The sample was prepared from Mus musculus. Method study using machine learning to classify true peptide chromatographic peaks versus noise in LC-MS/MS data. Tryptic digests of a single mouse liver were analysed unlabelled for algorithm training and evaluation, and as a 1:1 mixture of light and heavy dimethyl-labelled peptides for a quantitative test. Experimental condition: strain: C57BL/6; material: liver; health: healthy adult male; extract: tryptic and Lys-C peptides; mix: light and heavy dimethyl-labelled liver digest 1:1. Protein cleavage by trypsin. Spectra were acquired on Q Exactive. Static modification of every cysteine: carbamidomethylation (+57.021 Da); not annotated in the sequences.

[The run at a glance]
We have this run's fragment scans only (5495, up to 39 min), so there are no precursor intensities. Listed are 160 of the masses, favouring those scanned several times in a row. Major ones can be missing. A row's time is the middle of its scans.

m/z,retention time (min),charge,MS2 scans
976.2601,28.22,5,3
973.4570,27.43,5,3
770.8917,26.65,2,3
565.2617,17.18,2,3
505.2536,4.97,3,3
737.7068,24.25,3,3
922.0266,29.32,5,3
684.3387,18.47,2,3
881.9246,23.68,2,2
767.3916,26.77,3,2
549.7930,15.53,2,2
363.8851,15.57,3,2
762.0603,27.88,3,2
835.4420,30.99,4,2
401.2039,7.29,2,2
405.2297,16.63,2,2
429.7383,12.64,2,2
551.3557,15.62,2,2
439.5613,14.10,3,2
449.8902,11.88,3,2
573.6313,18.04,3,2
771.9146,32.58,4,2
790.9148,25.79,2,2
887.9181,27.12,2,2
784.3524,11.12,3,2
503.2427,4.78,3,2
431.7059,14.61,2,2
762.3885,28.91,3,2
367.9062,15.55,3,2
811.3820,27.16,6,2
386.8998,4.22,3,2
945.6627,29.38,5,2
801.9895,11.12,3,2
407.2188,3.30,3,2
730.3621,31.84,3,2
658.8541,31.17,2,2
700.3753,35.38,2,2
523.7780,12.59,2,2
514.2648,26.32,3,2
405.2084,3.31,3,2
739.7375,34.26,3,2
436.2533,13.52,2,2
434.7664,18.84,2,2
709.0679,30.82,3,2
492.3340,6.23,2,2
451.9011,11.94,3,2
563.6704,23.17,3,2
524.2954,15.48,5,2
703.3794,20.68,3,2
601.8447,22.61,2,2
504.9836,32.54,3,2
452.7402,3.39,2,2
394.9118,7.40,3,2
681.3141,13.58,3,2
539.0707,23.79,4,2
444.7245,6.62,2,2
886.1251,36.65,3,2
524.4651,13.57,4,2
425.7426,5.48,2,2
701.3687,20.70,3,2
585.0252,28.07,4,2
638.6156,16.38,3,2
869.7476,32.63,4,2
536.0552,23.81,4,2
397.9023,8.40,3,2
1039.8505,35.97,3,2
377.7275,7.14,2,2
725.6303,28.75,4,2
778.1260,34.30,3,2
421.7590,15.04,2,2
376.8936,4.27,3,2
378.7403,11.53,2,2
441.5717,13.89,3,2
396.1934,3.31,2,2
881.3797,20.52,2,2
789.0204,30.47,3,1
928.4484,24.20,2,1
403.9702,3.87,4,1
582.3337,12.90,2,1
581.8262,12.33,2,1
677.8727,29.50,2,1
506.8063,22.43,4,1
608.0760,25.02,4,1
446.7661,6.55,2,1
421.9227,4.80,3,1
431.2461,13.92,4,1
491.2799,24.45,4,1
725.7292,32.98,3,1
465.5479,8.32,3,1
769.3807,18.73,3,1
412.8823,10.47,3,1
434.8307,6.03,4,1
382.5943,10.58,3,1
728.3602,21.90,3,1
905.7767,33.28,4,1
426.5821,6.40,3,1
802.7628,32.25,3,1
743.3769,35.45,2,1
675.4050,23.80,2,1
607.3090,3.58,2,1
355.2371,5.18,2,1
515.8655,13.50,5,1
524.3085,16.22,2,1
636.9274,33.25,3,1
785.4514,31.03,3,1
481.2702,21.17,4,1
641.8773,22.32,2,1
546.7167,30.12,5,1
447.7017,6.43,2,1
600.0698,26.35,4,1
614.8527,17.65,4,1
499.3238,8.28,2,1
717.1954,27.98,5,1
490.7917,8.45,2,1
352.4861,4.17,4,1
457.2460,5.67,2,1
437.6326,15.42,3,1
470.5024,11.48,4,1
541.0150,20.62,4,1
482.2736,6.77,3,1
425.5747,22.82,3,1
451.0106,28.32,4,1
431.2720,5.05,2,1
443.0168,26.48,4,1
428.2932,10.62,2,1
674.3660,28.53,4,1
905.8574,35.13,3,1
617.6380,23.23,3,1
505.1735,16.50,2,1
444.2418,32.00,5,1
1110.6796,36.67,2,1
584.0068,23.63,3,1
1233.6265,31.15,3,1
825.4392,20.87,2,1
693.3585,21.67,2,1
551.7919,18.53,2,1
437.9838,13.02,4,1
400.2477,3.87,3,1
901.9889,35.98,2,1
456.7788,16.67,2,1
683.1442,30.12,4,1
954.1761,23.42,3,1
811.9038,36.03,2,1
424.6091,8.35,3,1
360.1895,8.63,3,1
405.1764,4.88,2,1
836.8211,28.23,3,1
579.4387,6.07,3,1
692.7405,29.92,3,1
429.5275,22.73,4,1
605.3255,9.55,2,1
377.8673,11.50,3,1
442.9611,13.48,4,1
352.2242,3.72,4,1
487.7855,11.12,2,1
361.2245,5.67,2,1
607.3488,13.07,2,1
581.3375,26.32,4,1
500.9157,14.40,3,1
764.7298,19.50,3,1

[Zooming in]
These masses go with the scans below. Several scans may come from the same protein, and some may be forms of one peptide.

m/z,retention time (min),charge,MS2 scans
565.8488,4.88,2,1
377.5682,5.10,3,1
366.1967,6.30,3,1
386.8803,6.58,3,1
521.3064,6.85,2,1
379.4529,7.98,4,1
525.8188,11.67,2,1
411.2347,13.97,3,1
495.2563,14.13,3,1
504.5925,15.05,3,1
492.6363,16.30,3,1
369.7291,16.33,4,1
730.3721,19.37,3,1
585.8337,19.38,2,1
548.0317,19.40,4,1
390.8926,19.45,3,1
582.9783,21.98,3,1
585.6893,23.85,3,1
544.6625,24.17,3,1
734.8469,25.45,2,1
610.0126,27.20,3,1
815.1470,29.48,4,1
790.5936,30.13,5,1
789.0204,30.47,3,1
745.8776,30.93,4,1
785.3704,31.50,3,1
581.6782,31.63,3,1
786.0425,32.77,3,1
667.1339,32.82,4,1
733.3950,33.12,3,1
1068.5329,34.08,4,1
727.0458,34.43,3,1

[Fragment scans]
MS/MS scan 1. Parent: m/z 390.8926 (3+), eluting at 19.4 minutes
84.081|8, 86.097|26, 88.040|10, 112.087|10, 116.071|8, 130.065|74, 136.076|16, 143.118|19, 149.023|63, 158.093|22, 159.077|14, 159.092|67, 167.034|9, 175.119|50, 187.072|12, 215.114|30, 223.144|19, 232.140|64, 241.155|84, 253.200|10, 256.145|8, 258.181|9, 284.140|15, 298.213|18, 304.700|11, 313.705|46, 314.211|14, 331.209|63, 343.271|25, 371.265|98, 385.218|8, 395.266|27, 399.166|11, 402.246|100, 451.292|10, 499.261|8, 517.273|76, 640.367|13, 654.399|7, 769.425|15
Annotated peaks: y1 +R = 175.119, y2 +G = 232.140, y3 +V = 331.209, y4 +A = 402.246, y5 +D = 517.273, b2 +TK[Dimethyl] = 258.181, b3 +L = 371.265, b5 +PW = 654.399, b6 +D = 769.425, b6++ = 385.218, y1-NH3 = 158.093, y2-NH3 = 215.114, y5-H2O = 499.261, b2-NH3 = 241.155, b4-NH3 = 451.292, a3 = 343.271, internal-DA-CO = 159.077, internal-DA = 187.072, internal-PW-CO = 256.145, internal-PW = 284.140, internal-PWD = 399.166, Imm-L/I = 86.097, Imm-D = 88.040, Imm-R-NH3 = 112.087, Imm-W = 159.092
Sequences that fit:
1. TK[Dimethyl]LPWDAVGR (prob. 90%)
Protein: Hydroxymethylglutaryl-CoA synthase, mitochondrial (Hmgcs2, P54869)

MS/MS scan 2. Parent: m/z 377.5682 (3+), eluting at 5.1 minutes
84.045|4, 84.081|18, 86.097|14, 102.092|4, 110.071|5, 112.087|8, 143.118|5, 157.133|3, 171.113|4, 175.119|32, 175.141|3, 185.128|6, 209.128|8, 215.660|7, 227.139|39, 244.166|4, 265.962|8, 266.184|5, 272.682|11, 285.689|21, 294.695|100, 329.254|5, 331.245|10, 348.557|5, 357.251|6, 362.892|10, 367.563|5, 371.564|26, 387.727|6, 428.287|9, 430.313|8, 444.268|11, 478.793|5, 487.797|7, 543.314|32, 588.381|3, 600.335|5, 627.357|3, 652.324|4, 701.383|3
Annotated peaks: y1 +R = 175.119, y2 +K[Dimethyl] = 331.245, y3 +V = 430.313, y3++ = 215.660, y4++ +T = 266.184, y5 +G = 588.381, y5++ = 294.695, y7++ +AD = 387.727, y8++ +I = 444.268, y9+++ +K[Dimethyl] = 348.557, b2 +SK[Dimethyl] = 244.166, b3 +I = 357.251, b4 +A = 428.287, b5 +D = 543.314, b6 +G = 600.335, b7 +T = 701.383, b9++ +VK[Dimethyl] = 478.793, y5-H2O++ = 285.689, b2-NH3 = 227.139, a3 = 329.254, precursor-H2O+++ = 371.564, internal-IA-CO = 157.133, internal-IA = 185.128, Imm-L/I = 86.097, Imm-R-NH3 = 112.087
Sequences that fit:
1. SK[Dimethyl]IADGTVK[Dimethyl]R (prob. 90%)
Protein: Estradiol 17 beta-dehydrogenase 5 (Akr1c6, P70694)

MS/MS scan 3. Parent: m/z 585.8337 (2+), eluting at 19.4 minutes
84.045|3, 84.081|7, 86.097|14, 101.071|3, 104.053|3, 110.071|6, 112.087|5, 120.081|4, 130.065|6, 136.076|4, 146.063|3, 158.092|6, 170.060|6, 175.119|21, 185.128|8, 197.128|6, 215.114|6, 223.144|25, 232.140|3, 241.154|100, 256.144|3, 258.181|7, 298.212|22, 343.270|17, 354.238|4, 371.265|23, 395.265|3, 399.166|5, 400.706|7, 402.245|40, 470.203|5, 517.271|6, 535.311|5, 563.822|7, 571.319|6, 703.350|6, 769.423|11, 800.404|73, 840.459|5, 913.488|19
Same neutral mass as scan 1, at another charge and at about the same time. Shared peaks include scan 1's b2, b3, b6, y1, y2, y4 and y5.
Annotated peaks: y1 +R = 175.119, y2 +G = 232.140, y4 +AV = 402.245, y5 +D = 517.271, y6 +W = 703.350, y7 +P = 800.404, y7++ = 400.706, y8 +L = 913.488, y9++ +K[Dimethyl] = 535.311, b2 +TK[Dimethyl] = 258.181, b3 +L = 371.265, b6 +PWD = 769.423, b7 +A = 840.459, y1-NH3 = 158.092, y2-NH3 = 215.114, b2-NH3 = 241.154, b3-NH3 = 354.238, a3 = 343.270, internal-PWD = 399.166, internal-PWDA = 470.203, Imm-L/I = 86.097, Imm-R-NH3 = 112.087
Sequences that fit:
1. TK[Dimethyl]LPWDAVGR (prob. 90%)
Protein: Hydroxymethylglutaryl-CoA synthase, mitochondrial (Hmgcs2, P54869)

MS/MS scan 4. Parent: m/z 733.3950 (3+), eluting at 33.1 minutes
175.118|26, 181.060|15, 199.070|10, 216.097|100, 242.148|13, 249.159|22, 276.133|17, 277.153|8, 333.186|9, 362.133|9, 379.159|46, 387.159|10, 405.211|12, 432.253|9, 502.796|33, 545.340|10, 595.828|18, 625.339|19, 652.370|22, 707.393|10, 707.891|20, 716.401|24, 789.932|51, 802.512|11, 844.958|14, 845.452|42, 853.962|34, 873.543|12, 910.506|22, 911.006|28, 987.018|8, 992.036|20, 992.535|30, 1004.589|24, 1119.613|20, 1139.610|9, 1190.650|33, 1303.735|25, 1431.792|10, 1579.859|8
Annotated peaks: y1 +R = 175.118, y3 +AS = 333.186, y4 +V = 432.253, y5 +L = 545.340, y7 +TK[Dimethyl] = 802.512, y8 +A = 873.543, y9 +M = 1004.589, y9++ = 502.796, y10 +D = 1119.613, y11 +A = 1190.650, y11++ = 595.828, y12 +L = 1303.735, y12++ = 652.370, y13 +Q = 1431.792, y13++ = 716.401, y14++ +F = 789.932, y15++ +Q = 853.962, y16++ +L = 910.506, y17++ +Y = 992.036, b2 +SQ = 216.097, b3 +Y = 379.159, y13-H2O++ = 707.393, y13-NH3++ = 707.891, y15-H2O++ = 844.958, y15-NH3++ = 845.452, b2-NH3 = 199.070, b3-NH3 = 362.133, internal-LQ = 242.148, internal-YL-CO = 249.159, internal-QF = 276.133, internal-YL = 277.153, internal-QYL = 405.211, y16++ isotope = 911.006, y17++ isotope = 992.535
Sequences that fit:
1. SQYLQFQLADMATK[Dimethyl]LVASR (prob. 90%)
Protein: Isobutyryl-CoA dehydrogenase, mitochondrial (Acad8, Q9D7B6)

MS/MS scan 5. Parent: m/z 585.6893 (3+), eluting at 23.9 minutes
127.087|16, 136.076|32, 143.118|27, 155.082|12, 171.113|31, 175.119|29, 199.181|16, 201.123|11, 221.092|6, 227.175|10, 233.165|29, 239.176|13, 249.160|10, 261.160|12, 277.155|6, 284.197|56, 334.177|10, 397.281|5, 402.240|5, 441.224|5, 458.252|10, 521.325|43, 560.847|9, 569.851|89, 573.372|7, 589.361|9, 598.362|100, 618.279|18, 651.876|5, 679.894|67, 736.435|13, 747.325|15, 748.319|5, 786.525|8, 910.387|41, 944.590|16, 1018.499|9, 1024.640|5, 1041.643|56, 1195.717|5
Annotated peaks: y1 +R = 175.119, y5 = 573.372, y7 +GK[Dimethyl] = 786.525, y9 +GT = 944.590, y10 +P = 1041.643, y10++ = 521.325, y11++ +P = 569.851, y12 +G = 1195.717, y12++ = 598.362, y13++ +Y = 679.894, y14++ +L = 736.435, b2 +GI = 171.113, b3 +L = 284.197, b4 +L = 397.281, y11-H2O++ = 560.847, y12-H2O++ = 589.361, a2 = 143.118, internal-GP-CO = 127.087, internal-GP = 155.082, internal-IL-CO = 199.181, internal-YG = 221.092, internal-IL = 227.175, internal-LY-CO = 249.160, internal-LY = 277.155, internal-LYG = 334.177, Imm-Y = 136.076
Sequences that fit:
1. GILLYGPPGTGK[Dimethyl]TLIAR (prob. 85%)
Protein: Transitional endoplasmic reticulum ATPase (Vcp, Q01853)

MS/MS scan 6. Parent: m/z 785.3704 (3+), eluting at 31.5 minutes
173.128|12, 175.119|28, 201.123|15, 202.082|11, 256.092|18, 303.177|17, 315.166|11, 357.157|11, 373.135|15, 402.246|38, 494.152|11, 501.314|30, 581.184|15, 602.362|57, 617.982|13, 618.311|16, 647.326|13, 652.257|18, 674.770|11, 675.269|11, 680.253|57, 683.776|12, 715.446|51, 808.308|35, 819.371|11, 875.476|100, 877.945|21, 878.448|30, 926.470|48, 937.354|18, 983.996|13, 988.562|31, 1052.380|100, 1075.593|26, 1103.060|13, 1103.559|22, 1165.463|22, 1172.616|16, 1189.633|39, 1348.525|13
Annotated peaks: y1 +R = 175.119, y2 +Q = 303.177, y3 +V = 402.246, y4 +V = 501.314, y5 +T = 602.362, y6 +L = 715.446, y7 +C = 875.476, y8 +L = 988.562, y9 +S = 1075.593, y10 +N = 1189.633, b5 = 581.184, b6 +V = 680.253, b7 +Q = 808.308, b8 +E = 937.354, b9 +D = 1052.380, b10 +I = 1165.463, y10-NH3 = 1172.616, y15-H2O++ = 878.448, b4-H2O = 494.152, b12-H2O = 1348.525, a6 = 652.257, internal-SL-CO = 173.128, internal-SL = 201.123, internal-NS = 202.082, internal-INS = 315.166, internal-QED = 373.135
Sequences that fit:
1. M[Oxidation]GFCS[Dehydrated]VQEDINSLCLTVVQR (prob. 75%)
Protein: Hydroxymethylglutaryl-CoA synthase, mitochondrial (Hmgcs2, P54869), if the peptide is right

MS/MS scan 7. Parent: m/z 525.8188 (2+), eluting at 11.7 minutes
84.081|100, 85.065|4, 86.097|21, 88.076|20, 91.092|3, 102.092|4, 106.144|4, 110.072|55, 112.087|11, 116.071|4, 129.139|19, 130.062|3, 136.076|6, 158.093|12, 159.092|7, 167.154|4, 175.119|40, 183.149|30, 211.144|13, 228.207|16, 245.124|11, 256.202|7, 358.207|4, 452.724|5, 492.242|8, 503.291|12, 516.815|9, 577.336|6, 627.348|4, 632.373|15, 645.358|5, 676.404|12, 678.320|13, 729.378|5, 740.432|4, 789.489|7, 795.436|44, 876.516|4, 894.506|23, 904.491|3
Annotated peaks: y1 +R = 175.119, y6 = 632.373, y7 +Y = 795.436, y8 +V = 894.506, b2 +[Dimethyl]-KV = 256.202, b5 +YGT = 577.336, b6 +V = 676.404, b7 +L = 789.489, b8 +S = 876.516, y1-NH3 = 158.093, y2-NH3 = 245.124, y3-NH3 = 358.207, a1 = 129.139, a2 = 228.207, precursor-H2O++ = 516.815, Imm-K-NH3 = 84.081, Imm-L/I = 86.097, Imm-R-NH3 = 112.087, Imm-Y = 136.076
Sequences that fit:
1. [Dimethyl]-KVYGTVLSR (prob. 85%)
2. K[Dimethyl]VYGTVLSR (prob. 5%)
The fragments leave the site open.
Protein: Alpha-aminoadipic semialdehyde synthase, mitochondrial (Aass, Q99K67)

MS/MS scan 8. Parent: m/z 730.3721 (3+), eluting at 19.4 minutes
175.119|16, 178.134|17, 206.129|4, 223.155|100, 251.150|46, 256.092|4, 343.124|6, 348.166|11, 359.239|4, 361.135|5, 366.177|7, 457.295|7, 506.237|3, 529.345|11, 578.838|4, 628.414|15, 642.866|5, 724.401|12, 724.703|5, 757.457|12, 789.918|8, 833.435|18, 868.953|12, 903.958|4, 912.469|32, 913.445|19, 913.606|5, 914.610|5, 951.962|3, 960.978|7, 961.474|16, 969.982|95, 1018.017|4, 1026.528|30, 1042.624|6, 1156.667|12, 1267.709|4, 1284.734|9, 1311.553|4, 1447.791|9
Annotated peaks: y1 +R = 175.119, y3 +AI = 359.239, y5 +GL = 529.345, y6 +V = 628.414, y7 +E = 757.457, y8++ +K[Dimethyl] = 457.295, y9 +E = 1042.624, y10 +N = 1156.667, y10++ = 578.838, y11 +Q = 1284.734, y11++ = 642.866, y12 +Y = 1447.791, y12++ = 724.401, y13++ +M = 789.918, y14++ +S = 833.435, y15++ +A = 868.953, y16++ +S = 912.469, y17++ +D = 969.982, y18++ +I = 1026.528, b2 +HI = 251.150, b3 +D = 366.177, y11-NH3 = 1267.709, y16-NH3++ = 903.958, y17-H2O++ = 960.978, y17-NH3++ = 961.474, y18-NH3++ = 1018.017, b3-H2O = 348.166, b5-H2O = 506.237, a2 = 223.155, precursor-NH3+++ = 724.703, internal-DSAS = 361.135
Sequences that fit:
1. HIDSASMYQNEK[Dimethyl]EVGLAIR (prob. 90%)
Protein: Estradiol 17 beta-dehydrogenase 5 (Akr1c6, P70694)

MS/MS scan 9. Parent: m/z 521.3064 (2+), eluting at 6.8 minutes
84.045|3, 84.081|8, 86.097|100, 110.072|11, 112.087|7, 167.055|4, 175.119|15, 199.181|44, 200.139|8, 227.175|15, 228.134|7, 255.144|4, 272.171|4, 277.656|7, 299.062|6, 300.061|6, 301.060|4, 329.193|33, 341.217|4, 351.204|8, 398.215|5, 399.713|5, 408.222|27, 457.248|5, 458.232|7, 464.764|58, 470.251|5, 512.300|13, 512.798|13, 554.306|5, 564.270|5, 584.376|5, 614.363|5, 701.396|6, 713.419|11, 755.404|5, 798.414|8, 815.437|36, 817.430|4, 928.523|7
Annotated peaks: y1 +R = 175.119, y2 +P = 272.171, y3 +G = 329.193, y4 +E = 458.232, y5 +K[Dimethyl] = 614.363, y6 +S = 701.396, y6++ = 351.204, y7 +N = 815.437, y7++ = 408.222, y8 +L = 928.523, y8++ = 464.764, b2 +IL = 227.175, b3 +N = 341.217, b5 +SK[Dimethyl] = 584.376, b6 +E = 713.419, y2-NH3 = 255.144, y7-NH3 = 798.414, y7-NH3++ = 399.713, a2 = 199.181, precursor-H2O++ = 512.300, precursor-NH3++ = 512.798, internal-LN-CO = 200.139, internal-LN = 228.134, Imm-E-H2O = 84.045, Imm-L/I = 86.097, Imm-R-NH3 = 112.087
Sequences that fit:
1. ILNSK[Dimethyl]EGPR (prob. 90%)
Protein: Sulfotransferase 2A8 (Sult2a8, Q8BGL3)

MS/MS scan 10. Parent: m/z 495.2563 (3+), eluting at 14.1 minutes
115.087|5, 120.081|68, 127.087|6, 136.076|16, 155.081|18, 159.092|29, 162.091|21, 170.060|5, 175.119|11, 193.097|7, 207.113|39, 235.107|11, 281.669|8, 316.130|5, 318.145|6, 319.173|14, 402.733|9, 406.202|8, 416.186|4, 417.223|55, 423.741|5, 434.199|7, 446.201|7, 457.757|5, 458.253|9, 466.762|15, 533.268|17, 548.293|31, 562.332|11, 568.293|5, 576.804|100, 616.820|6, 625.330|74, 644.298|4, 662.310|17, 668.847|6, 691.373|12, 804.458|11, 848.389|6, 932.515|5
Annotated peaks: y1 +R = 175.119, y3 +SG = 319.173, y4 +S = 406.202, y5 +K[Dimethyl] = 562.332, y5++ = 281.669, y6 +E = 691.373, y7 +I = 804.458, y7++ = 402.733, y8 +Q = 932.515, y8++ = 466.762, y9++ +Y = 548.293, y10++ +G = 576.804, y11++ +P = 625.330, y11+++ = 417.223, y12++ +S = 668.847, b2 +FS = 235.107, y8-H2O++ = 457.757, y8-NH3++ = 458.253, y10-NH3++ = 568.293, y11-NH3++ = 616.820, a2 = 207.113, internal-PG-CO = 127.087, internal-PG = 155.081, internal-PGY = 318.145, internal-PGYQ = 446.201, Imm-F = 120.081, Imm-Y = 136.076
Sequences that fit:
1. FSPGYQIEK[Dimethyl]SSGR (prob. 90%)
Protein: UDP-glucuronosyltransferase 2B17 (Ugt2b17, P17717)

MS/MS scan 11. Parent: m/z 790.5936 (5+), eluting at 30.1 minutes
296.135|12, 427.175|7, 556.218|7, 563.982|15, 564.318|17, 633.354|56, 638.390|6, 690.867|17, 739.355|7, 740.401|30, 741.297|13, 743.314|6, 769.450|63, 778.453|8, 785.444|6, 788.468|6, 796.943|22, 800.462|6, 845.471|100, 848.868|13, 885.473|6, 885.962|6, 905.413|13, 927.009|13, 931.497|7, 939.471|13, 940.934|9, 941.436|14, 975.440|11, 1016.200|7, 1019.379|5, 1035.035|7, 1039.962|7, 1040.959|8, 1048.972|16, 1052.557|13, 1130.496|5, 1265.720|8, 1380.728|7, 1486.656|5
Annotated peaks: y5 = 739.355, y7 +SI = 939.471, y8 +L = 1052.557, y10++ +GK[Dimethyl] = 633.354, y11 +D = 1380.728, y11++ = 690.867, y12++ +V = 740.401, y13++ +L = 796.943, y14++ +P = 845.471, y14+++ = 563.982, y15++ +Y = 927.009, y17++ +SE = 1035.035, b3 +GTH = 296.135, b4 +M = 427.175, b5 +E = 556.218, b7 +NA = 741.297, b9 +YD = 1019.379, b14++ = 848.868, b15++ +L = 905.413, b16++ +A = 940.934, b18++ +SE = 1048.972, b19++ +Y = 1130.496, b17-H2O++ = 975.440, b18-H2O++ = 1039.962, internal-FYK[Dimethyl]P = 564.318, internal-PLVDGK[Dimethyl] = 638.390, b16++ isotope = 941.436
Sequences that fit:
1. GTHMENAYDFYK[Dimethyl]PNLASEYPLVDGK[Dimethyl]LSIQCYLR (prob. 85%)
Protein: Hydroxymethylglutaryl-CoA synthase, mitochondrial (Hmgcs2, P54869)

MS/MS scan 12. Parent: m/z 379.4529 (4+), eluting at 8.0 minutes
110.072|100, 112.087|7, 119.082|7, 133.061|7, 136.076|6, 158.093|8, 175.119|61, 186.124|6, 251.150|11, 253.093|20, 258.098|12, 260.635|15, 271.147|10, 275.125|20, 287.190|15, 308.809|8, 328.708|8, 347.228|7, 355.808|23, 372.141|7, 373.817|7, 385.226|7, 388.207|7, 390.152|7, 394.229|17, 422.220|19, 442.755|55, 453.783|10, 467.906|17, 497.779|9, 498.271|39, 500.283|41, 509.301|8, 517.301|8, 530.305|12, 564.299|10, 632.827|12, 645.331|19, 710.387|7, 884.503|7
Annotated peaks: y1 +R = 175.119, y4 +PLD = 500.283, y5++ +K[Dimethyl] = 328.708, y6++ +M = 394.229, y7 +P = 884.503, y7++ = 442.755, y9++ +DQ = 564.299, y10++ +H = 632.827, y10+++ = 422.220, y11+++ +H = 467.906, b2 +IH = 251.150, b3 +H = 388.207, y1-NH3 = 158.093, y8-H2O++ = 497.779, y8-NH3++ = 498.271, internal-HD = 253.093, internal-HH = 275.125, internal-PMK[Dimethyl] = 385.226, internal-HHD = 390.152, internal-PMK[Dimethyl]PLD = 710.387, Imm-H = 110.072, Imm-R-NH3 = 112.087
Sequences that fit:
1. IHHDQPMK[Dimethyl]PLDR (prob. 90%)
Protein: UDP-glucuronosyltransferase 2B17 (Ugt2b17, P17717)

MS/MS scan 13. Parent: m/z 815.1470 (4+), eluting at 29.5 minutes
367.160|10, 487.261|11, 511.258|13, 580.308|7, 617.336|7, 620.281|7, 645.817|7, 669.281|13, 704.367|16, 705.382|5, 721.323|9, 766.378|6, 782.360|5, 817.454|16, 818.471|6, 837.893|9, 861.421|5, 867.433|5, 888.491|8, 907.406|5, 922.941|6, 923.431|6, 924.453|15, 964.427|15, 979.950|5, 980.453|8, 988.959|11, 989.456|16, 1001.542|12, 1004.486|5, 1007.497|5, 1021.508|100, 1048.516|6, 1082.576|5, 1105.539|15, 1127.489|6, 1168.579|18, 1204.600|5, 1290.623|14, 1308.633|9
Annotated peaks: y4 = 580.308, y5 +W = 766.378, y6 +T = 867.433, y7 +G = 924.453, y8 +P = 1021.508, y8++ = 511.258, y9 +F = 1168.579, b6 = 861.421, b10 = 1308.633, b14++ = 837.893, b17++ +TSN = 988.959, y8-NH3 = 1004.486, b10-H2O = 1290.623, b10-H2O++ = 645.817, b16-H2O++ = 922.941, b16-NH3++ = 923.431, b17-H2O++ = 979.950, b17-NH3++ = 980.453, internal-PPGD = 367.160, b17++ isotope = 989.456
Sequences that fit:
1. EQFYHK[Dimethyl]VNFSPPGDTSNLFPGTWYLER (prob. 35%)
Protein: Hydroxymethylglutaryl-CoA synthase, mitochondrial (Hmgcs2, P54869), if the peptide is right

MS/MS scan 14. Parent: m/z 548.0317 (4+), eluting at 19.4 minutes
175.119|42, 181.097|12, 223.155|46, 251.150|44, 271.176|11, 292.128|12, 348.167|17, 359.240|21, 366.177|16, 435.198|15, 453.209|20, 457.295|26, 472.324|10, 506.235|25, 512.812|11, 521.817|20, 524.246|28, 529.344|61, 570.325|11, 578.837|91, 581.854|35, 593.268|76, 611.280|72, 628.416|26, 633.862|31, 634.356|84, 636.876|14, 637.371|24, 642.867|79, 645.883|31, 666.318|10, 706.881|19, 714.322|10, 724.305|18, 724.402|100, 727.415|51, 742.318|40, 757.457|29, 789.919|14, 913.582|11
The same neutral mass as scan 8, in a different charge state and at about the same time. Shared peaks include scan 8's y5, y6, y7, y8++, y10++, y11++, y12++ and y13++.
Annotated peaks: y1 +R = 175.119, y3 +AI = 359.240, y4 +L = 472.324, y5 +G = 529.344, y6 +V = 628.416, y7 +E = 757.457, y8 +K[Dimethyl] = 913.582, y8++ = 457.295, y9++ +E = 521.817, y10++ +N = 578.837, y11++ +Q = 642.867, y12++ +Y = 724.402, y13++ +M = 789.919, b2 +HI = 251.150, b3 +D = 366.177, b4 +S = 453.209, b5 +A = 524.246, b6 +S = 611.280, b7 +M = 742.318, y2-NH3 = 271.176, y9-H2O++ = 512.812, y10-NH3++ = 570.325, y11-H2O++ = 633.862, y11-NH3++ = 634.356, b3-H2O = 348.167, b4-H2O = 435.198, b5-H2O = 506.235, b6-H2O = 593.268, b7-H2O = 724.305, a2 = 223.155, a7 = 714.322, internal-YQ = 292.128
Sequences that fit:
1. HIDSASMYQNEK[Dimethyl]EVGLAIR (prob. 90%)
Protein: Estradiol 17 beta-dehydrogenase 5 (Akr1c6, P70694)

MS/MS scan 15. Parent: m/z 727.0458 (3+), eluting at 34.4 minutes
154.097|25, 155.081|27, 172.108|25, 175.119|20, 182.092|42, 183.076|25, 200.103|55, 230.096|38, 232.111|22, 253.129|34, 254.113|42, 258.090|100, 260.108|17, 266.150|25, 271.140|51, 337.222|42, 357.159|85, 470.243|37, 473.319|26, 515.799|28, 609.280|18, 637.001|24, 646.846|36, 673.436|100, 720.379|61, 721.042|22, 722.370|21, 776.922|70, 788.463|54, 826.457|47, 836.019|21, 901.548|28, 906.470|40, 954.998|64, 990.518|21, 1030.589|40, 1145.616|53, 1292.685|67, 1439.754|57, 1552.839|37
Annotated peaks: y1 +R = 175.119, y4 +AK[Dimethyl]A = 473.319, y6 +SI = 673.436, y6++ = 337.222, y7 +D = 788.463, y8 +L = 901.548, y9 +E = 1030.589, y9++ = 515.799, y10 +D = 1145.616, y11 +F = 1292.685, y11++ = 646.846, y12 +F = 1439.754, y12++ = 720.379, y13 +L = 1552.839, y13++ = 776.922, y14++ +V = 826.457, y15++ +C = 906.470, y16++ +P = 954.998, y16+++ = 637.001, y17++ +A = 990.518, b2 +QA = 200.103, b3 +A = 271.140, b2-H2O = 182.092, b2-NH3 = 183.076, b3-H2O = 253.129, b3-NH3 = 254.113, b6-H2O = 609.280, b7-H2O = 722.370, a2 = 172.108, precursor-H2O+++ = 721.042, internal-PC-CO = 230.096, internal-CV-CO = 232.111, internal-PC = 258.090, internal-CV = 260.108, internal-PCV = 357.159, internal-PCVL = 470.243
Sequences that fit:
1. QAAPCVLFFDELDSIAK[Dimethyl]AR (prob. 85%)
Protein: Transitional endoplasmic reticulum ATPase (Vcp, Q01853)

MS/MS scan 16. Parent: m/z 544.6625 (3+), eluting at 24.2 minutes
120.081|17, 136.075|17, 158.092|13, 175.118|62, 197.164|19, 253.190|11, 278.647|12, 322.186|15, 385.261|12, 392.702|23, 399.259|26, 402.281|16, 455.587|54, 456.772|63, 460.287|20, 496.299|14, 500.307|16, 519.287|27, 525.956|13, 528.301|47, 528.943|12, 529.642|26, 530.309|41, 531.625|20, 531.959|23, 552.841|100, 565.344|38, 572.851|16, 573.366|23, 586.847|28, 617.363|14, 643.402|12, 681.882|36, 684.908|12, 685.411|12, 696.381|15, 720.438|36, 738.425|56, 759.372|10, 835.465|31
Annotated peaks: y1 +R = 175.118, y4 +LTA = 460.287, y5 +L = 573.366, y6 +F = 720.438, y7 +D = 835.465, y8++ +K[Dimethyl] = 496.299, y9++ +I = 552.841, y10++ +E = 617.363, y11++ +E = 681.882, y12++ +I = 738.425, b3 +K[Dimethyl]IE = 399.259, b4 +E = 528.301, b7++ +IK[Dimethyl]D = 456.772, b8++ +F = 530.309, b9++ +L = 586.847, y1-NH3 = 158.092, b2-NH3 = 253.190, b11-H2O++ = 684.908, a4 = 500.307, Imm-F = 120.081, b11-H2O++ isotope = 685.411
Sequences that fit:
1. K[Dimethyl]IEEIK[Dimethyl]DFLLTAR (prob. 70%)
2. [Dimethyl]-KIEEIK[Dimethyl]DFLLTAR (prob. 15%)
The fragments leave the site open.
Protein: Large ribosomal subunit protein eL38 (Rpl38, Q9JJI8)

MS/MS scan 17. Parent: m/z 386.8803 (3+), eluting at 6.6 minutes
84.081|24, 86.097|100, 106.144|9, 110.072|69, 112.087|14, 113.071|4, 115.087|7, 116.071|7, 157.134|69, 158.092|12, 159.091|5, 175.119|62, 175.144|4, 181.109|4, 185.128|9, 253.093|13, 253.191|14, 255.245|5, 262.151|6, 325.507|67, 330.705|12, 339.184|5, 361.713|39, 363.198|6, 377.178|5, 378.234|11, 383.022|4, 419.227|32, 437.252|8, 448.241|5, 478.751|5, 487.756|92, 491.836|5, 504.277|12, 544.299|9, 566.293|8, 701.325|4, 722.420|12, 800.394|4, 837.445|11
Annotated peaks: y1 +R = 175.119, y3 +YV = 437.252, y4 +E = 566.293, y5 +K[Dimethyl] = 722.420, y5++ = 361.713, y6 +D = 837.445, y6++ = 419.227, y7++ +H = 487.756, y7+++ = 325.507, y8++ +I = 544.299, b2 +AI = 185.128, y1-NH3 = 158.092, y7-H2O++ = 478.751, a2 = 157.134, internal-HD = 253.093, Imm-L/I = 86.097, Imm-H = 110.072, Imm-R-NH3 = 112.087
Sequences that fit:
1. AIHDK[Dimethyl]EYVR (prob. 90%)
Protein: Alpha-aminoadipic semialdehyde synthase, mitochondrial (Aass, Q99K67)

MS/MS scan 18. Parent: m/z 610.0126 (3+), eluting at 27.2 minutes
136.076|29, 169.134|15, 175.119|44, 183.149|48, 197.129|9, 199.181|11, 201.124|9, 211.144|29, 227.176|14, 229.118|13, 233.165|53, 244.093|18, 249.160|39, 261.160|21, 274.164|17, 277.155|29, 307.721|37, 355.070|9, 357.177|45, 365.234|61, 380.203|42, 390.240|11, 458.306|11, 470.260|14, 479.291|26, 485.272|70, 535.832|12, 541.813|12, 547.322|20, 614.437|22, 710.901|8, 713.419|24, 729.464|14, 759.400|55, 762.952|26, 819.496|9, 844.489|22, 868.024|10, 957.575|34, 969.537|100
Annotated peaks: y1 +R = 175.119, y4 +EK[Dimethyl]S = 547.322, y4++ = 274.164, y6 +PD = 759.400, y6++ = 380.203, y8 +PL = 969.537, y8++ = 485.272, y9++ +I = 541.813, b2 +LD = 229.118, b3 +Q = 357.177, b4 +L = 470.260, a2 = 201.124, internal-IP-CO = 183.149, internal-LI-CO = 199.181, internal-IP = 211.144, internal-LI = 227.176, internal-DQ = 244.093, internal-IY-CO = 249.160, internal-IY = 277.155, internal-LIY = 390.240, Imm-Y = 136.076
Sequences that fit:
1. LDQLIYIPLPDEK[Dimethyl]SR (prob. 80%)
Protein: Transitional endoplasmic reticulum ATPase (Vcp, Q01853), if the peptide is right

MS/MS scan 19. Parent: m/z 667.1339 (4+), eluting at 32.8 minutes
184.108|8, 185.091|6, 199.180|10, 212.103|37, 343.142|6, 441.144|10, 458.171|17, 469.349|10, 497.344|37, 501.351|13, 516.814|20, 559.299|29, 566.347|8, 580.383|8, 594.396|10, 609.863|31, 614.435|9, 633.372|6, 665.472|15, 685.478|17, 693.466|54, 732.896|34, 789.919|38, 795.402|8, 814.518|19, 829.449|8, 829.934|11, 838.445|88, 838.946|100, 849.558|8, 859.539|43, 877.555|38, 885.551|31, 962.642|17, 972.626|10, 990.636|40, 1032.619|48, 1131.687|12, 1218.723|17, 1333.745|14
Annotated peaks: y4 = 501.351, y5 +I = 614.435, y6 +A = 685.478, y7 +E = 814.518, y8 +A = 885.551, y9 +F = 1032.619, y9++ = 516.814, y10 +V = 1131.687, y10++ = 566.347, y11 +S = 1218.723, y11++ = 609.863, y12 +D = 1333.745, y13++ +M = 732.896, y14++ +N = 789.919, y15++ +P = 838.445, y15+++ = 559.299, b4 = 497.344, b5 +P = 594.396, b6 +V = 693.466, b8 +PS = 877.555, b9 +L = 990.636, y15-NH3++ = 829.934, b8-H2O = 859.539, b9-H2O = 972.626, a2 = 199.180, a4 = 469.349, a6 = 665.472, a8 = 849.558, a9 = 962.642, internal-PN-CO = 184.108, internal-PS = 185.091, internal-PN = 212.103, internal-PNM = 343.142, internal-PNMD = 458.171, y15++ isotope = 838.946
Sequences that fit:
1. ILNK[Dimethyl]PVPSLPNMDSVFAEAIAK[Dimethyl]VR (prob. 85%)
Protein: Peroxisomal bifunctional enzyme (Ehhadh, Q9DBM2)

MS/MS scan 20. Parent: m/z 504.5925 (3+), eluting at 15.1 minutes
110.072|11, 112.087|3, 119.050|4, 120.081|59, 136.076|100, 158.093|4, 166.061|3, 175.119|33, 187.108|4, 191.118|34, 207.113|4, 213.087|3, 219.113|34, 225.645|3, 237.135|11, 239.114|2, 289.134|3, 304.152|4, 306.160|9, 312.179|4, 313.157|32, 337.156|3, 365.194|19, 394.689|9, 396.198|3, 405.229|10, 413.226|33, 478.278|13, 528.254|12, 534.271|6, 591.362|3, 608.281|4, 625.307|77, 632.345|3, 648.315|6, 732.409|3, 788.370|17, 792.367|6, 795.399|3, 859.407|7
Annotated peaks: y1 +R = 175.119, y2 +M = 306.160, y3 +V = 405.229, y4 +E = 534.271, y5 +N = 648.315, y7 +GS = 792.367, b2 +VH = 237.135, b3 +Q = 365.194, b4 +I = 478.278, b5 +L = 591.362, y1-NH3 = 158.093, y2-NH3 = 289.134, Imm-H = 110.072, Imm-R-NH3 = 112.087
Sequences that fit:
1. VHQILEGSNEVMR (prob. 99%)
Protein: Isobutyryl-CoA dehydrogenase, mitochondrial (Acad8, Q9D7B6)

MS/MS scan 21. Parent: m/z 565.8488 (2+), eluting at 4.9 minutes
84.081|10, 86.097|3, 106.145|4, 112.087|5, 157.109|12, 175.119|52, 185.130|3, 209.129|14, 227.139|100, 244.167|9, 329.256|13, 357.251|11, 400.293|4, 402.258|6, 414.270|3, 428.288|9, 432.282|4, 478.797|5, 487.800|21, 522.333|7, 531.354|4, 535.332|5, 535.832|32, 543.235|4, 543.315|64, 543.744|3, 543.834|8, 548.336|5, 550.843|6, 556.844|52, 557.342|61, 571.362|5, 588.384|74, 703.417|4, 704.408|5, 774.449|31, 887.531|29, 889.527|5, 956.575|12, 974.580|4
The same neutral mass as scan 2, at another charge and at about the same time. Recurring here: that scan's b2, b3, b4, b5, b9++, y1 and y5.
Annotated peaks: y1 +R = 175.119, y5 = 588.384, y6 +D = 703.417, y7 +A = 774.449, y8 +I = 887.531, y9++ +K[Dimethyl] = 522.333, b2 +SK[Dimethyl] = 244.167, b3 +I = 357.251, b4 +A = 428.288, b5 +D = 543.315, b9 = 956.575, b9++ = 478.797, y1-H2O = 157.109, y5-NH3 = 571.362, b2-NH3 = 227.139, a3 = 329.256, a4 = 400.293, precursor-H2O++ = 556.844, precursor-NH3++ = 557.342, internal-IA = 185.130, internal-GTVK[Dimethyl] = 414.270, Imm-L/I = 86.097, Imm-R-NH3 = 112.087
Sequences that fit:
1. SK[Dimethyl]IADGTVK[Dimethyl]R (prob. 90%)
Protein: Estradiol 17 beta-dehydrogenase 5 (Akr1c6, P70694)

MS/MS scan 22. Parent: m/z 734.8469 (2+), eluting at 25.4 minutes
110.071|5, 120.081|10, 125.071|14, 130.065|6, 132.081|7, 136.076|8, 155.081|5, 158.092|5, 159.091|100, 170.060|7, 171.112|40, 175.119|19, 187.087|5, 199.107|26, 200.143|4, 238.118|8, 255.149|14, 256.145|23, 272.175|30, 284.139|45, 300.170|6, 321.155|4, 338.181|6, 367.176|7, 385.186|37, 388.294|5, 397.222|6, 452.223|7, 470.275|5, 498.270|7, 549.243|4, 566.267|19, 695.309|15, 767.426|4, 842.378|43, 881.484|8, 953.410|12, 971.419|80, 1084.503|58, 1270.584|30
Annotated peaks: y1 +R = 175.119, y2 +Y = 338.181, y3 +N = 452.223, y4 +N = 566.267, y5 +E = 695.309, y6 +F = 842.378, y7 +E = 971.419, y8 +I = 1084.503, y9 +W = 1270.584, b2 +TP = 199.107, b3 +W = 385.186, b4 +I = 498.270, y1-NH3 = 158.092, y2-NH3 = 321.155, y4-NH3 = 549.243, y7-H2O = 953.410, b3-H2O = 367.176, a2 = 171.112, a4 = 470.275, internal-PW-CO = 256.145, internal-WI-CO = 272.175, internal-PW = 284.139, internal-WI = 300.170, internal-PWI = 397.222, Imm-F = 120.081, Imm-Y = 136.076, Imm-W = 159.091
Sequences that fit:
1. TPWIEFENNYR (prob. 99%)
Protein: Sulfotransferase 2A8 (Sult2a8, Q8BGL3)

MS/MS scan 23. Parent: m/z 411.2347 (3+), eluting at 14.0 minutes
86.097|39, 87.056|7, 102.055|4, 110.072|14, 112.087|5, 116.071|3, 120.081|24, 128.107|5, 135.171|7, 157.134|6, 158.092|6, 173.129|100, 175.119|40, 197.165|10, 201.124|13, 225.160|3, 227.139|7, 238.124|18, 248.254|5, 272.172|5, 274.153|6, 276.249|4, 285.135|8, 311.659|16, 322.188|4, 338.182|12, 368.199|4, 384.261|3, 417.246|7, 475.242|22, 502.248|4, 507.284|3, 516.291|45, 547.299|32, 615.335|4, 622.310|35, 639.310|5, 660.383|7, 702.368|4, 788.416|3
Annotated peaks: y1 +R = 175.119, y3 +LE = 417.246, y6 +EEI = 788.416, y8++ +SK[Dimethyl] = 516.291, b2 +SI = 201.124, b6 = 702.368, y1-NH3 = 158.092, y8-H2O++ = 507.284, a2 = 173.129, internal-SK[Dimethyl]EE = 502.248, Imm-L/I = 86.097, Imm-E = 102.055, Imm-R-NH3 = 112.087
Sequences that fit:
1. SISK[Dimethyl]EEILER (prob. 90%)
Protein: Peroxisomal bifunctional enzyme (Ehhadh, Q9DBM2)

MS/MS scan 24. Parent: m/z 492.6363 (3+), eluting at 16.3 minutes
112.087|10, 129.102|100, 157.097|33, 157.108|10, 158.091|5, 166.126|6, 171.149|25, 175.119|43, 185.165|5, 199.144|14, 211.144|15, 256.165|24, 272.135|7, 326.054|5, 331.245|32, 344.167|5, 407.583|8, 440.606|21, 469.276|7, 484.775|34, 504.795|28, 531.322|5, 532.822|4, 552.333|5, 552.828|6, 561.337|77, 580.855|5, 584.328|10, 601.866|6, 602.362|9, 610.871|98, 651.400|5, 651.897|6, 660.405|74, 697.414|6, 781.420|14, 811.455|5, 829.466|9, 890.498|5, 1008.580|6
Annotated peaks: y1 +R = 175.119, y2 +K[Dimethyl] = 331.245, y2++ = 166.126, y6 = 781.420, y7++ +K[Dimethyl] = 469.276, y8 +A = 1008.580, y8++ = 504.795, y9++ +L = 561.337, y10++ +V = 610.871, y10+++ = 407.583, y11++ +V = 660.405, y11+++ = 440.606, b2 +GV = 157.097, b3 +V = 256.165, b12++ = 651.400, y1-H2O = 157.108, y1-NH3 = 158.091, y9-H2O++ = 552.333, y9-NH3++ = 552.828, y10-H2O++ = 601.866, y10-NH3++ = 602.362, y11-NH3++ = 651.897, a2 = 129.102, internal-VV-CO = 171.149, internal-VV = 199.144, Imm-R-NH3 = 112.087
Sequences that fit:
1. GVVVLAK[Dimethyl]SFSEK[Dimethyl]R (prob. 90%)
Protein: Estradiol 17 beta-dehydrogenase 5 (Akr1c6, P70694)

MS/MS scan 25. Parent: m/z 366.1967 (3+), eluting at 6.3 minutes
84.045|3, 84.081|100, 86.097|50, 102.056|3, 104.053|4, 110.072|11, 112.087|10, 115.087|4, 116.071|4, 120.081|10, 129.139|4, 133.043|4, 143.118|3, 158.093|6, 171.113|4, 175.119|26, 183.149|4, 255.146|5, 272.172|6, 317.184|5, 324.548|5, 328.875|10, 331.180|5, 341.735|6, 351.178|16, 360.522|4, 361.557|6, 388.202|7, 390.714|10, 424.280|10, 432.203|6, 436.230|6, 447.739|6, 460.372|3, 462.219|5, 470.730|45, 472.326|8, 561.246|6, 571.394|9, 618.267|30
Annotated peaks: y1 +R = 175.119, y3 +NF = 436.230, y6++ +GMK[Dimethyl] = 390.714, y7++ +C = 470.730, b5++ = 331.180, b6++ +N = 388.202, y1-NH3 = 158.093, y7-NH3++ = 462.219, a1 = 129.139, precursor-NH3+++ = 360.522, Imm-K-NH3 = 84.081, Imm-M = 104.053, Imm-R-NH3 = 112.087, Imm-F = 120.081, Imm-C(cam) = 133.043
Sequences that fit:
1. [Dimethyl]-KCGMK[Dimethyl]NFR (prob. 50%)
2. K[Dimethyl]CGMK[Dimethyl]NFR (prob. 40%)
The fragments leave the site open.
Protein: Ubiquitin-conjugating enzyme E2 L3 (Ube2l3, P68037)

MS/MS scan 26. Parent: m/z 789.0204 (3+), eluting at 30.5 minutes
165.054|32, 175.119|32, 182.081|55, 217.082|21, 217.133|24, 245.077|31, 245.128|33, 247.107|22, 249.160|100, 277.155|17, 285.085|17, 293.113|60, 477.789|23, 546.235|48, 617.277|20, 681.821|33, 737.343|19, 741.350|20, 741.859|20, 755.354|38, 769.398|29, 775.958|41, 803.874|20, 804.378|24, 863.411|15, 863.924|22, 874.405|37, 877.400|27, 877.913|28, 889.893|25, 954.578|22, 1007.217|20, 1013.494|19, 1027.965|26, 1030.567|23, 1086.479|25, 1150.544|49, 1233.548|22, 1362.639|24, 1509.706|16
Annotated peaks: y1 +Y = 182.081, b2 +YI = 277.155, b9 = 1013.494, b10 +H = 1150.544, b12 +PD = 1362.639, b12++ = 681.821, b13 +F = 1509.706, b13++ = 755.354, b14++ +P = 803.874, b15++ +F = 877.400, b17++ +WD = 1027.965, y2-H2O = 293.113, a2 = 249.160, internal-DE-CO = 217.082, internal-FP-CO = 217.133, internal-DE = 245.077, internal-FP = 245.128, internal-PFWD = 546.235, b14++ isotope = 804.378
Sequences that fit:
1. YISGSSFK[Dimethyl]DHPDFPFWDEY (prob. 80%)
Protein: Estradiol 17 beta-dehydrogenase 5 (Akr1c6, P70694), if the peptide is right

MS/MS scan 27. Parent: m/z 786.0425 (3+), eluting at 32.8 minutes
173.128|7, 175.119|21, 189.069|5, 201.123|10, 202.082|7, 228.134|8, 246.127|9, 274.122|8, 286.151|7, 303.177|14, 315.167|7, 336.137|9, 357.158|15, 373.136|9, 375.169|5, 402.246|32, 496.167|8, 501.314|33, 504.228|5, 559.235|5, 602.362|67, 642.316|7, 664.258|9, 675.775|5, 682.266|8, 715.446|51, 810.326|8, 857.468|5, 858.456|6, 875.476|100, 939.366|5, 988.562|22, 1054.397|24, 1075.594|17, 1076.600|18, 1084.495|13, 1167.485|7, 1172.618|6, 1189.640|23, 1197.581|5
Annotated peaks: y1 +R = 175.119, y2 +Q = 303.177, y3 +V = 402.246, y4 +V = 501.314, y5 +T = 602.362, y6 +L = 715.446, y7 +C = 875.476, y8 +L = 988.562, y9 +S = 1075.594, y10 +N = 1189.640, b2 +MG = 189.069, b3 +F = 336.137, b4 +C = 496.167, b6 +SV = 682.266, b7 +Q = 810.326, b8 +E = 939.366, b9 +D = 1054.397, b10 +I = 1167.485, y2-NH3 = 286.151, y7-H2O = 857.468, y7-NH3 = 858.456, y10-NH3 = 1172.618, b6-H2O = 664.258, internal-SL-CO = 173.128, internal-SL = 201.123, internal-NS = 202.082, internal-VQ = 228.134, internal-LC-CO = 246.127, internal-LC = 274.122, internal-SVQ = 315.167, internal-CLT-H2O = 357.158, internal-QED = 373.136, internal-CLT = 375.169, y9 isotope = 1076.600
Sequences that fit:
1. MGFCSVQEDINSLCLTVVQR (prob. 99%)
Protein: Hydroxymethylglutaryl-CoA synthase, mitochondrial (Hmgcs2, P54869)

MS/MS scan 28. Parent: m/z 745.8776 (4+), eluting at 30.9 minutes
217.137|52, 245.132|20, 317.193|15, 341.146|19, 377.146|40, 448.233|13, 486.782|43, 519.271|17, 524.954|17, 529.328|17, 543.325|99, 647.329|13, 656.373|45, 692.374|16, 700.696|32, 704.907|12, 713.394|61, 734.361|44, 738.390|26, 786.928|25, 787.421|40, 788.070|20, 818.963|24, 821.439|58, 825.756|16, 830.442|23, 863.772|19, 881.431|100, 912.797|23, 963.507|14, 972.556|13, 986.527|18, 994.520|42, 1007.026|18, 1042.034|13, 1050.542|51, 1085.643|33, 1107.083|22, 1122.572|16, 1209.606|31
Annotated peaks: y6 = 692.374, y13++ = 818.963, y16++ +SSD = 963.507, y17++ +S = 1007.026, y18++ +S = 1050.542, y18+++ = 700.696, y19++ +L = 1107.083, y19+++ = 738.390, y20+++ +F = 787.421, y21+++ +D = 825.756, y22+++ +N = 863.772, y23+++ +F = 912.797, b2 +LM = 245.132, b7 = 881.431, y18-NH3++ = 1042.034, a2 = 217.137, internal-FND = 377.146
Sequences that fit:
1. LMFNDFLSSSSDK[Dimethyl]QNNLYK[Dimethyl]GLEAFR (prob. 35%)
Protein: Hydroxymethylglutaryl-CoA synthase, mitochondrial (Hmgcs2, P54869), if the peptide is right

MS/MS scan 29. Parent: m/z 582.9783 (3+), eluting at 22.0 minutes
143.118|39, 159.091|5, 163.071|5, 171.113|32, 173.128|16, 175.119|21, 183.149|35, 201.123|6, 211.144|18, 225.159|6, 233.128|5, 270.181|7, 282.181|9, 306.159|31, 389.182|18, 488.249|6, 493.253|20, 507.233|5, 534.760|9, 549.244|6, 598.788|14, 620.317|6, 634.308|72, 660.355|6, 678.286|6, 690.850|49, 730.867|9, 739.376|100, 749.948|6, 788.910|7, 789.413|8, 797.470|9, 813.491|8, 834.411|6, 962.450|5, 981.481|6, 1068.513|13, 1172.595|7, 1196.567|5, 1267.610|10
Annotated peaks: y1 +R = 175.119, y2 +M = 306.159, y4 +NE = 549.244, y5 +E = 678.286, y6 +K[Dimethyl] = 834.411, y7 +F = 981.481, y8 +S = 1068.513, y8++ = 534.760, y9 +Q = 1196.567, y9++ = 598.788, y10 +A = 1267.610, y10++ = 634.308, y11++ +L = 690.850, y12++ +P = 739.376, y12+++ = 493.253, y13++ +V = 788.910, b2 +GI = 171.113, b3 +V = 270.181, y12-NH3++ = 730.867, a2 = 143.118, internal-PL-CO = 183.149, internal-PL = 211.144, internal-PLA = 282.181, y13++ isotope = 789.413
Sequences that fit:
1. GIVPLAQSFK[Dimethyl]ENEMR (prob. 90%)
Protein: Aldo-keto reductase family 1 member C13 (Akr1c13, Q8VC28)

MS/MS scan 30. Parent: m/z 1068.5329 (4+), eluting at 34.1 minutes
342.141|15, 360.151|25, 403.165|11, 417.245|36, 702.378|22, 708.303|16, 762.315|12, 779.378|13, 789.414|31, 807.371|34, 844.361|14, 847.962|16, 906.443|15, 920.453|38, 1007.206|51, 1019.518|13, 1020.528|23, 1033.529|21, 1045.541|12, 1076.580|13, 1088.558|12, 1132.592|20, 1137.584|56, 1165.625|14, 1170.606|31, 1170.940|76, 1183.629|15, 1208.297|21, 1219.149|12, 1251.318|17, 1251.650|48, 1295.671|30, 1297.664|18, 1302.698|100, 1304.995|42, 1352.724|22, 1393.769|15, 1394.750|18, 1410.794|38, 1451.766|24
Annotated peaks: y3 +LER = 417.245, y6 +GLD = 702.378, y7 +S = 789.414, y8 +M = 920.453, y9 +L = 1033.529, y10 +V = 1132.592, y11 +Y = 1295.671, y12 +V = 1394.750, y13 +G = 1451.766, y15++ +SK[Dimethyl] = 847.962, y19++ = 1076.580, y24++ = 1302.698, y27+++ +CK[Dimethyl]V = 1007.206, y28+++ +D = 1045.541, y29+++ +E = 1088.558, y30+++ +F = 1137.584, y31+++ +V = 1170.606, y32+++ +L = 1208.297, y33+++ +E = 1251.318, b4 = 360.151, b7 +CEL = 762.315, b4-H2O = 342.141, b8-NH3 = 844.361, internal-CEL = 403.165, y31+++ isotope = 1170.940, y33+++ isotope = 1251.650
Sequences that fit:
1. GSNTCELVFEDCK[Dimethyl]VPAANVLSQESK[Dimethyl]GVYVLMSGLDLER (prob. 80%)
Protein: Isovaleryl-CoA dehydrogenase, mitochondrial (Ivd, Q9JHI5), if the peptide is right

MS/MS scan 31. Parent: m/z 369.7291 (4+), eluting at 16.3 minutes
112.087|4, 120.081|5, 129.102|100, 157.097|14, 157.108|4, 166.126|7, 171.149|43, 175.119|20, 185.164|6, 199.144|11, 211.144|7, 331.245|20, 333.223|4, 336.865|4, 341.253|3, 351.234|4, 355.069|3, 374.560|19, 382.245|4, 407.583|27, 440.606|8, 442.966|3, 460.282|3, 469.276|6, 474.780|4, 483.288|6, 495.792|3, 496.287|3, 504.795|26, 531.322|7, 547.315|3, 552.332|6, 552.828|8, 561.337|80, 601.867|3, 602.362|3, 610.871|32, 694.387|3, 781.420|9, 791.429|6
The same neutral mass as scan 24, in a different charge state and at about the same time. The peaks in common include that scan's y2++, y6, y7++, y8++, y9++, y10++, y10+++ and y11+++.
Annotated peaks: y1 +R = 175.119, y2 +K[Dimethyl] = 331.245, y2++ = 166.126, y4 +SE = 547.315, y5 +F = 694.387, y6 +S = 781.420, y7++ +K[Dimethyl] = 469.276, y8++ +A = 504.795, y8+++ = 336.865, y9++ +L = 561.337, y9+++ = 374.560, y10++ +V = 610.871, y10+++ = 407.583, y11+++ +V = 440.606, b2 +GV = 157.097, y1-H2O = 157.108, y8-H2O++ = 495.792, y8-NH3++ = 496.287, y9-H2O++ = 552.332, y9-NH3++ = 552.828, y10-H2O++ = 601.867, y10-NH3++ = 602.362, a2 = 129.102, internal-VV-CO = 171.149, internal-VV = 199.144, internal-LAK[Dimethyl] = 341.253, Imm-R-NH3 = 112.087, Imm-F = 120.081
Sequences that fit:
1. GVVVLAK[Dimethyl]SFSEK[Dimethyl]R (prob. 90%)
Protein: Estradiol 17 beta-dehydrogenase 5 (Akr1c6, P70694)

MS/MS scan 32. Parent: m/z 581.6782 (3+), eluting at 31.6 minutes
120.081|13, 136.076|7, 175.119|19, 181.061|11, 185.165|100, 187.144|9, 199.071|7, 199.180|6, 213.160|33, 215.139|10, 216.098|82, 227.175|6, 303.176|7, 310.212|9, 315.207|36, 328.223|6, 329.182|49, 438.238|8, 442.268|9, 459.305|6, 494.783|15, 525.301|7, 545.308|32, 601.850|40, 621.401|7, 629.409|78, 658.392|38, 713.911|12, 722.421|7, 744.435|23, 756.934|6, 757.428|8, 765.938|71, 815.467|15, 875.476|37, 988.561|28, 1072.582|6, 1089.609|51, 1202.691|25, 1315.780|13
Annotated peaks: y1 +R = 175.119, y2 +Q = 303.176, y3 +K[Dimethyl] = 459.305, y5 +GL = 629.409, y5++ = 315.207, y6 +D = 744.435, y7 +M = 875.476, y7++ = 438.238, y8 +L = 988.561, y8++ = 494.783, y9 +T = 1089.609, y9++ = 545.308, y10 +L = 1202.691, y10++ = 601.850, y11 +L = 1315.780, y11++ = 658.392, y12++ +Q = 722.421, y13++ +S = 765.938, y14++ +V = 815.467, b2 +IV = 213.160, y9-NH3 = 1072.582, y12-NH3++ = 713.911, y13-H2O++ = 756.934, y13-NH3++ = 757.428, a2 = 185.165, internal-LT-CO = 187.144, internal-LL-CO = 199.180, internal-LT = 215.139, internal-SQ = 216.098, internal-LL = 227.175, internal-LLT-H2O = 310.212, internal-LLT = 328.223, internal-SQL = 329.182, internal-SQLL = 442.268
Sequences that fit:
1. IVSQLLTLMDGLK[Dimethyl]QR (prob. 90%)
Protein: Transitional endoplasmic reticulum ATPase (Vcp, Q01853)

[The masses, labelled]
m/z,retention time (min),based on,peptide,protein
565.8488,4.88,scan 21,SK[Dimethyl]IADGTVK[Dimethyl]R,Akr1c6
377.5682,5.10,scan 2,SK[Dimethyl]IADGTVK[Dimethyl]R,Akr1c6
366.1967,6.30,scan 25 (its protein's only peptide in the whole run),[Dimethyl]-KCGMK[Dimethyl]NFR (site uncertain),Ube2l3 (rests on one peptide)
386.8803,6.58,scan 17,AIHDK[Dimethyl]EYVR,Aass
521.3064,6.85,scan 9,ILNSK[Dimethyl]EGPR,Sult2a8
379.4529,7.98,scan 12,IHHDQPMK[Dimethyl]PLDR,Ugt2b17
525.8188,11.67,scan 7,[Dimethyl]-KVYGTVLSR (site uncertain),Aass
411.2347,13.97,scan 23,SISK[Dimethyl]EEILER,Ehhadh
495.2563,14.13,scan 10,FSPGYQIEK[Dimethyl]SSGR,Ugt2b17
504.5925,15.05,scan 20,VHQILEGSNEVMR,Acad8
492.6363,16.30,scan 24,GVVVLAK[Dimethyl]SFSEK[Dimethyl]R,Akr1c6
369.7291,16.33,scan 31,GVVVLAK[Dimethyl]SFSEK[Dimethyl]R,Akr1c6
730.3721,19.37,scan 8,HIDSASMYQNEK[Dimethyl]EVGLAIR,Akr1c6
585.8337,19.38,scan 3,TK[Dimethyl]LPWDAVGR,Hmgcs2
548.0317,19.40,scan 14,HIDSASMYQNEK[Dimethyl]EVGLAIR,Akr1c6
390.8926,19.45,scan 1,TK[Dimethyl]LPWDAVGR,Hmgcs2
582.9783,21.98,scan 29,GIVPLAQSFK[Dimethyl]ENEMR,Akr1c13
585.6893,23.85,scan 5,GILLYGPPGTGK[Dimethyl]TLIAR,Vcp
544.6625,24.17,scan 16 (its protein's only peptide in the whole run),K[Dimethyl]IEEIK[Dimethyl]DFLLTAR (site uncertain),Rpl38 (rests on one peptide)
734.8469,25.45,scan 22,TPWIEFENNYR,Sult2a8
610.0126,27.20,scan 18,LDQLIYIPLPDEK[Dimethyl]SR (uncertain),"Vcp, if the peptide is right"
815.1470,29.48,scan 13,EQFYHK[Dimethyl]VNFSPPGDTSNLFPGTWYLER (only a guess),"Hmgcs2, if the peptide is right"
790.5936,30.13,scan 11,GTHMENAYDFYK[Dimethyl]PNLASEYPLVDGK[Dimethyl]LSIQCYLR,Hmgcs2
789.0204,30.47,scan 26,YISGSSFK[Dimethyl]DHPDFPFWDEY (uncertain),"Akr1c6, if the peptide is right"
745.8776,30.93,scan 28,LMFNDFLSSSSDK[Dimethyl]QNNLYK[Dimethyl]GLEAFR (only a guess),"Hmgcs2, if the peptide is right"
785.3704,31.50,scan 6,M[Oxidation]GFCS[Dehydrated]VQEDINSLCLTVVQR (uncertain),"Hmgcs2, if the peptide is right"
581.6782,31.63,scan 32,IVSQLLTLMDGLK[Dimethyl]QR,Vcp
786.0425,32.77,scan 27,MGFCSVQEDINSLCLTVVQR,Hmgcs2
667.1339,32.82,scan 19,ILNK[Dimethyl]PVPSLPNMDSVFAEAIAK[Dimethyl]VR,Ehhadh
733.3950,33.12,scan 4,SQYLQFQLADMATK[Dimethyl]LVASR,Acad8
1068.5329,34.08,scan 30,GSNTCELVFEDCK[Dimethyl]VPAANVLSQESK[Dimethyl]GVYVLMSGLDLER (uncertain),"Ivd, if the peptide is right"
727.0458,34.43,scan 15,QAAPCVLFFDELDSIAK[Dimethyl]AR,Vcp

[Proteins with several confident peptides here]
- Scans 1, 3, 11 and 27: 3 peptides of Hydroxymethylglutaryl-CoA synthase, mitochondrial (Hmgcs2, P54869). These scans cover residues 93-112, 117-126 and 232-264 of its 508 residues. Scans 6, 13 and 28 may belong here too.
- Scans 2, 8, 14, 21, 24 and 31: 3 peptides of Estradiol 17 beta-dehydrogenase 5 (Akr1c6, P70694). These scans cover residues 48-76 and 264-276 of its 323 residues. Scan 26 may belong here too.
- Scans 4 and 20: 2 peptides of Isobutyryl-CoA dehydrogenase, mitochondrial (Acad8, Q9D7B6). These scans cover residues 310-328 and 391-403 of its 413 residues.
- Scans 5, 15 and 32: 3 peptides of Transitional endoplasmic reticulum ATPase (Vcp, Q01853). These scans cover residues 240-256, 324-338 and 568-586 of its 806 residues. Scan 18 may belong here too.
- Scans 7 and 17: 2 peptides of Alpha-aminoadipic semialdehyde synthase, mitochondrial (Aass, Q99K67). These scans cover residues 66-74 and 259-267 of its 926 residues.
- Scans 9 and 22: 2 peptides of Sulfotransferase 2A8 (Sult2a8, Q8BGL3). These scans cover residues 75-94 of its 282 residues.
- Scans 10 and 12: 2 peptides of UDP-glucuronosyltransferase 2B17 (Ugt2b17, P17717). These scans cover residues 175-187 and 449-460 of its 530 residues.
- Scans 19 and 23: 2 peptides of Peroxisomal bifunctional enzyme (Ehhadh, Q9DBM2). These scans cover residues 196-219 and 608-617 of its 718 residues.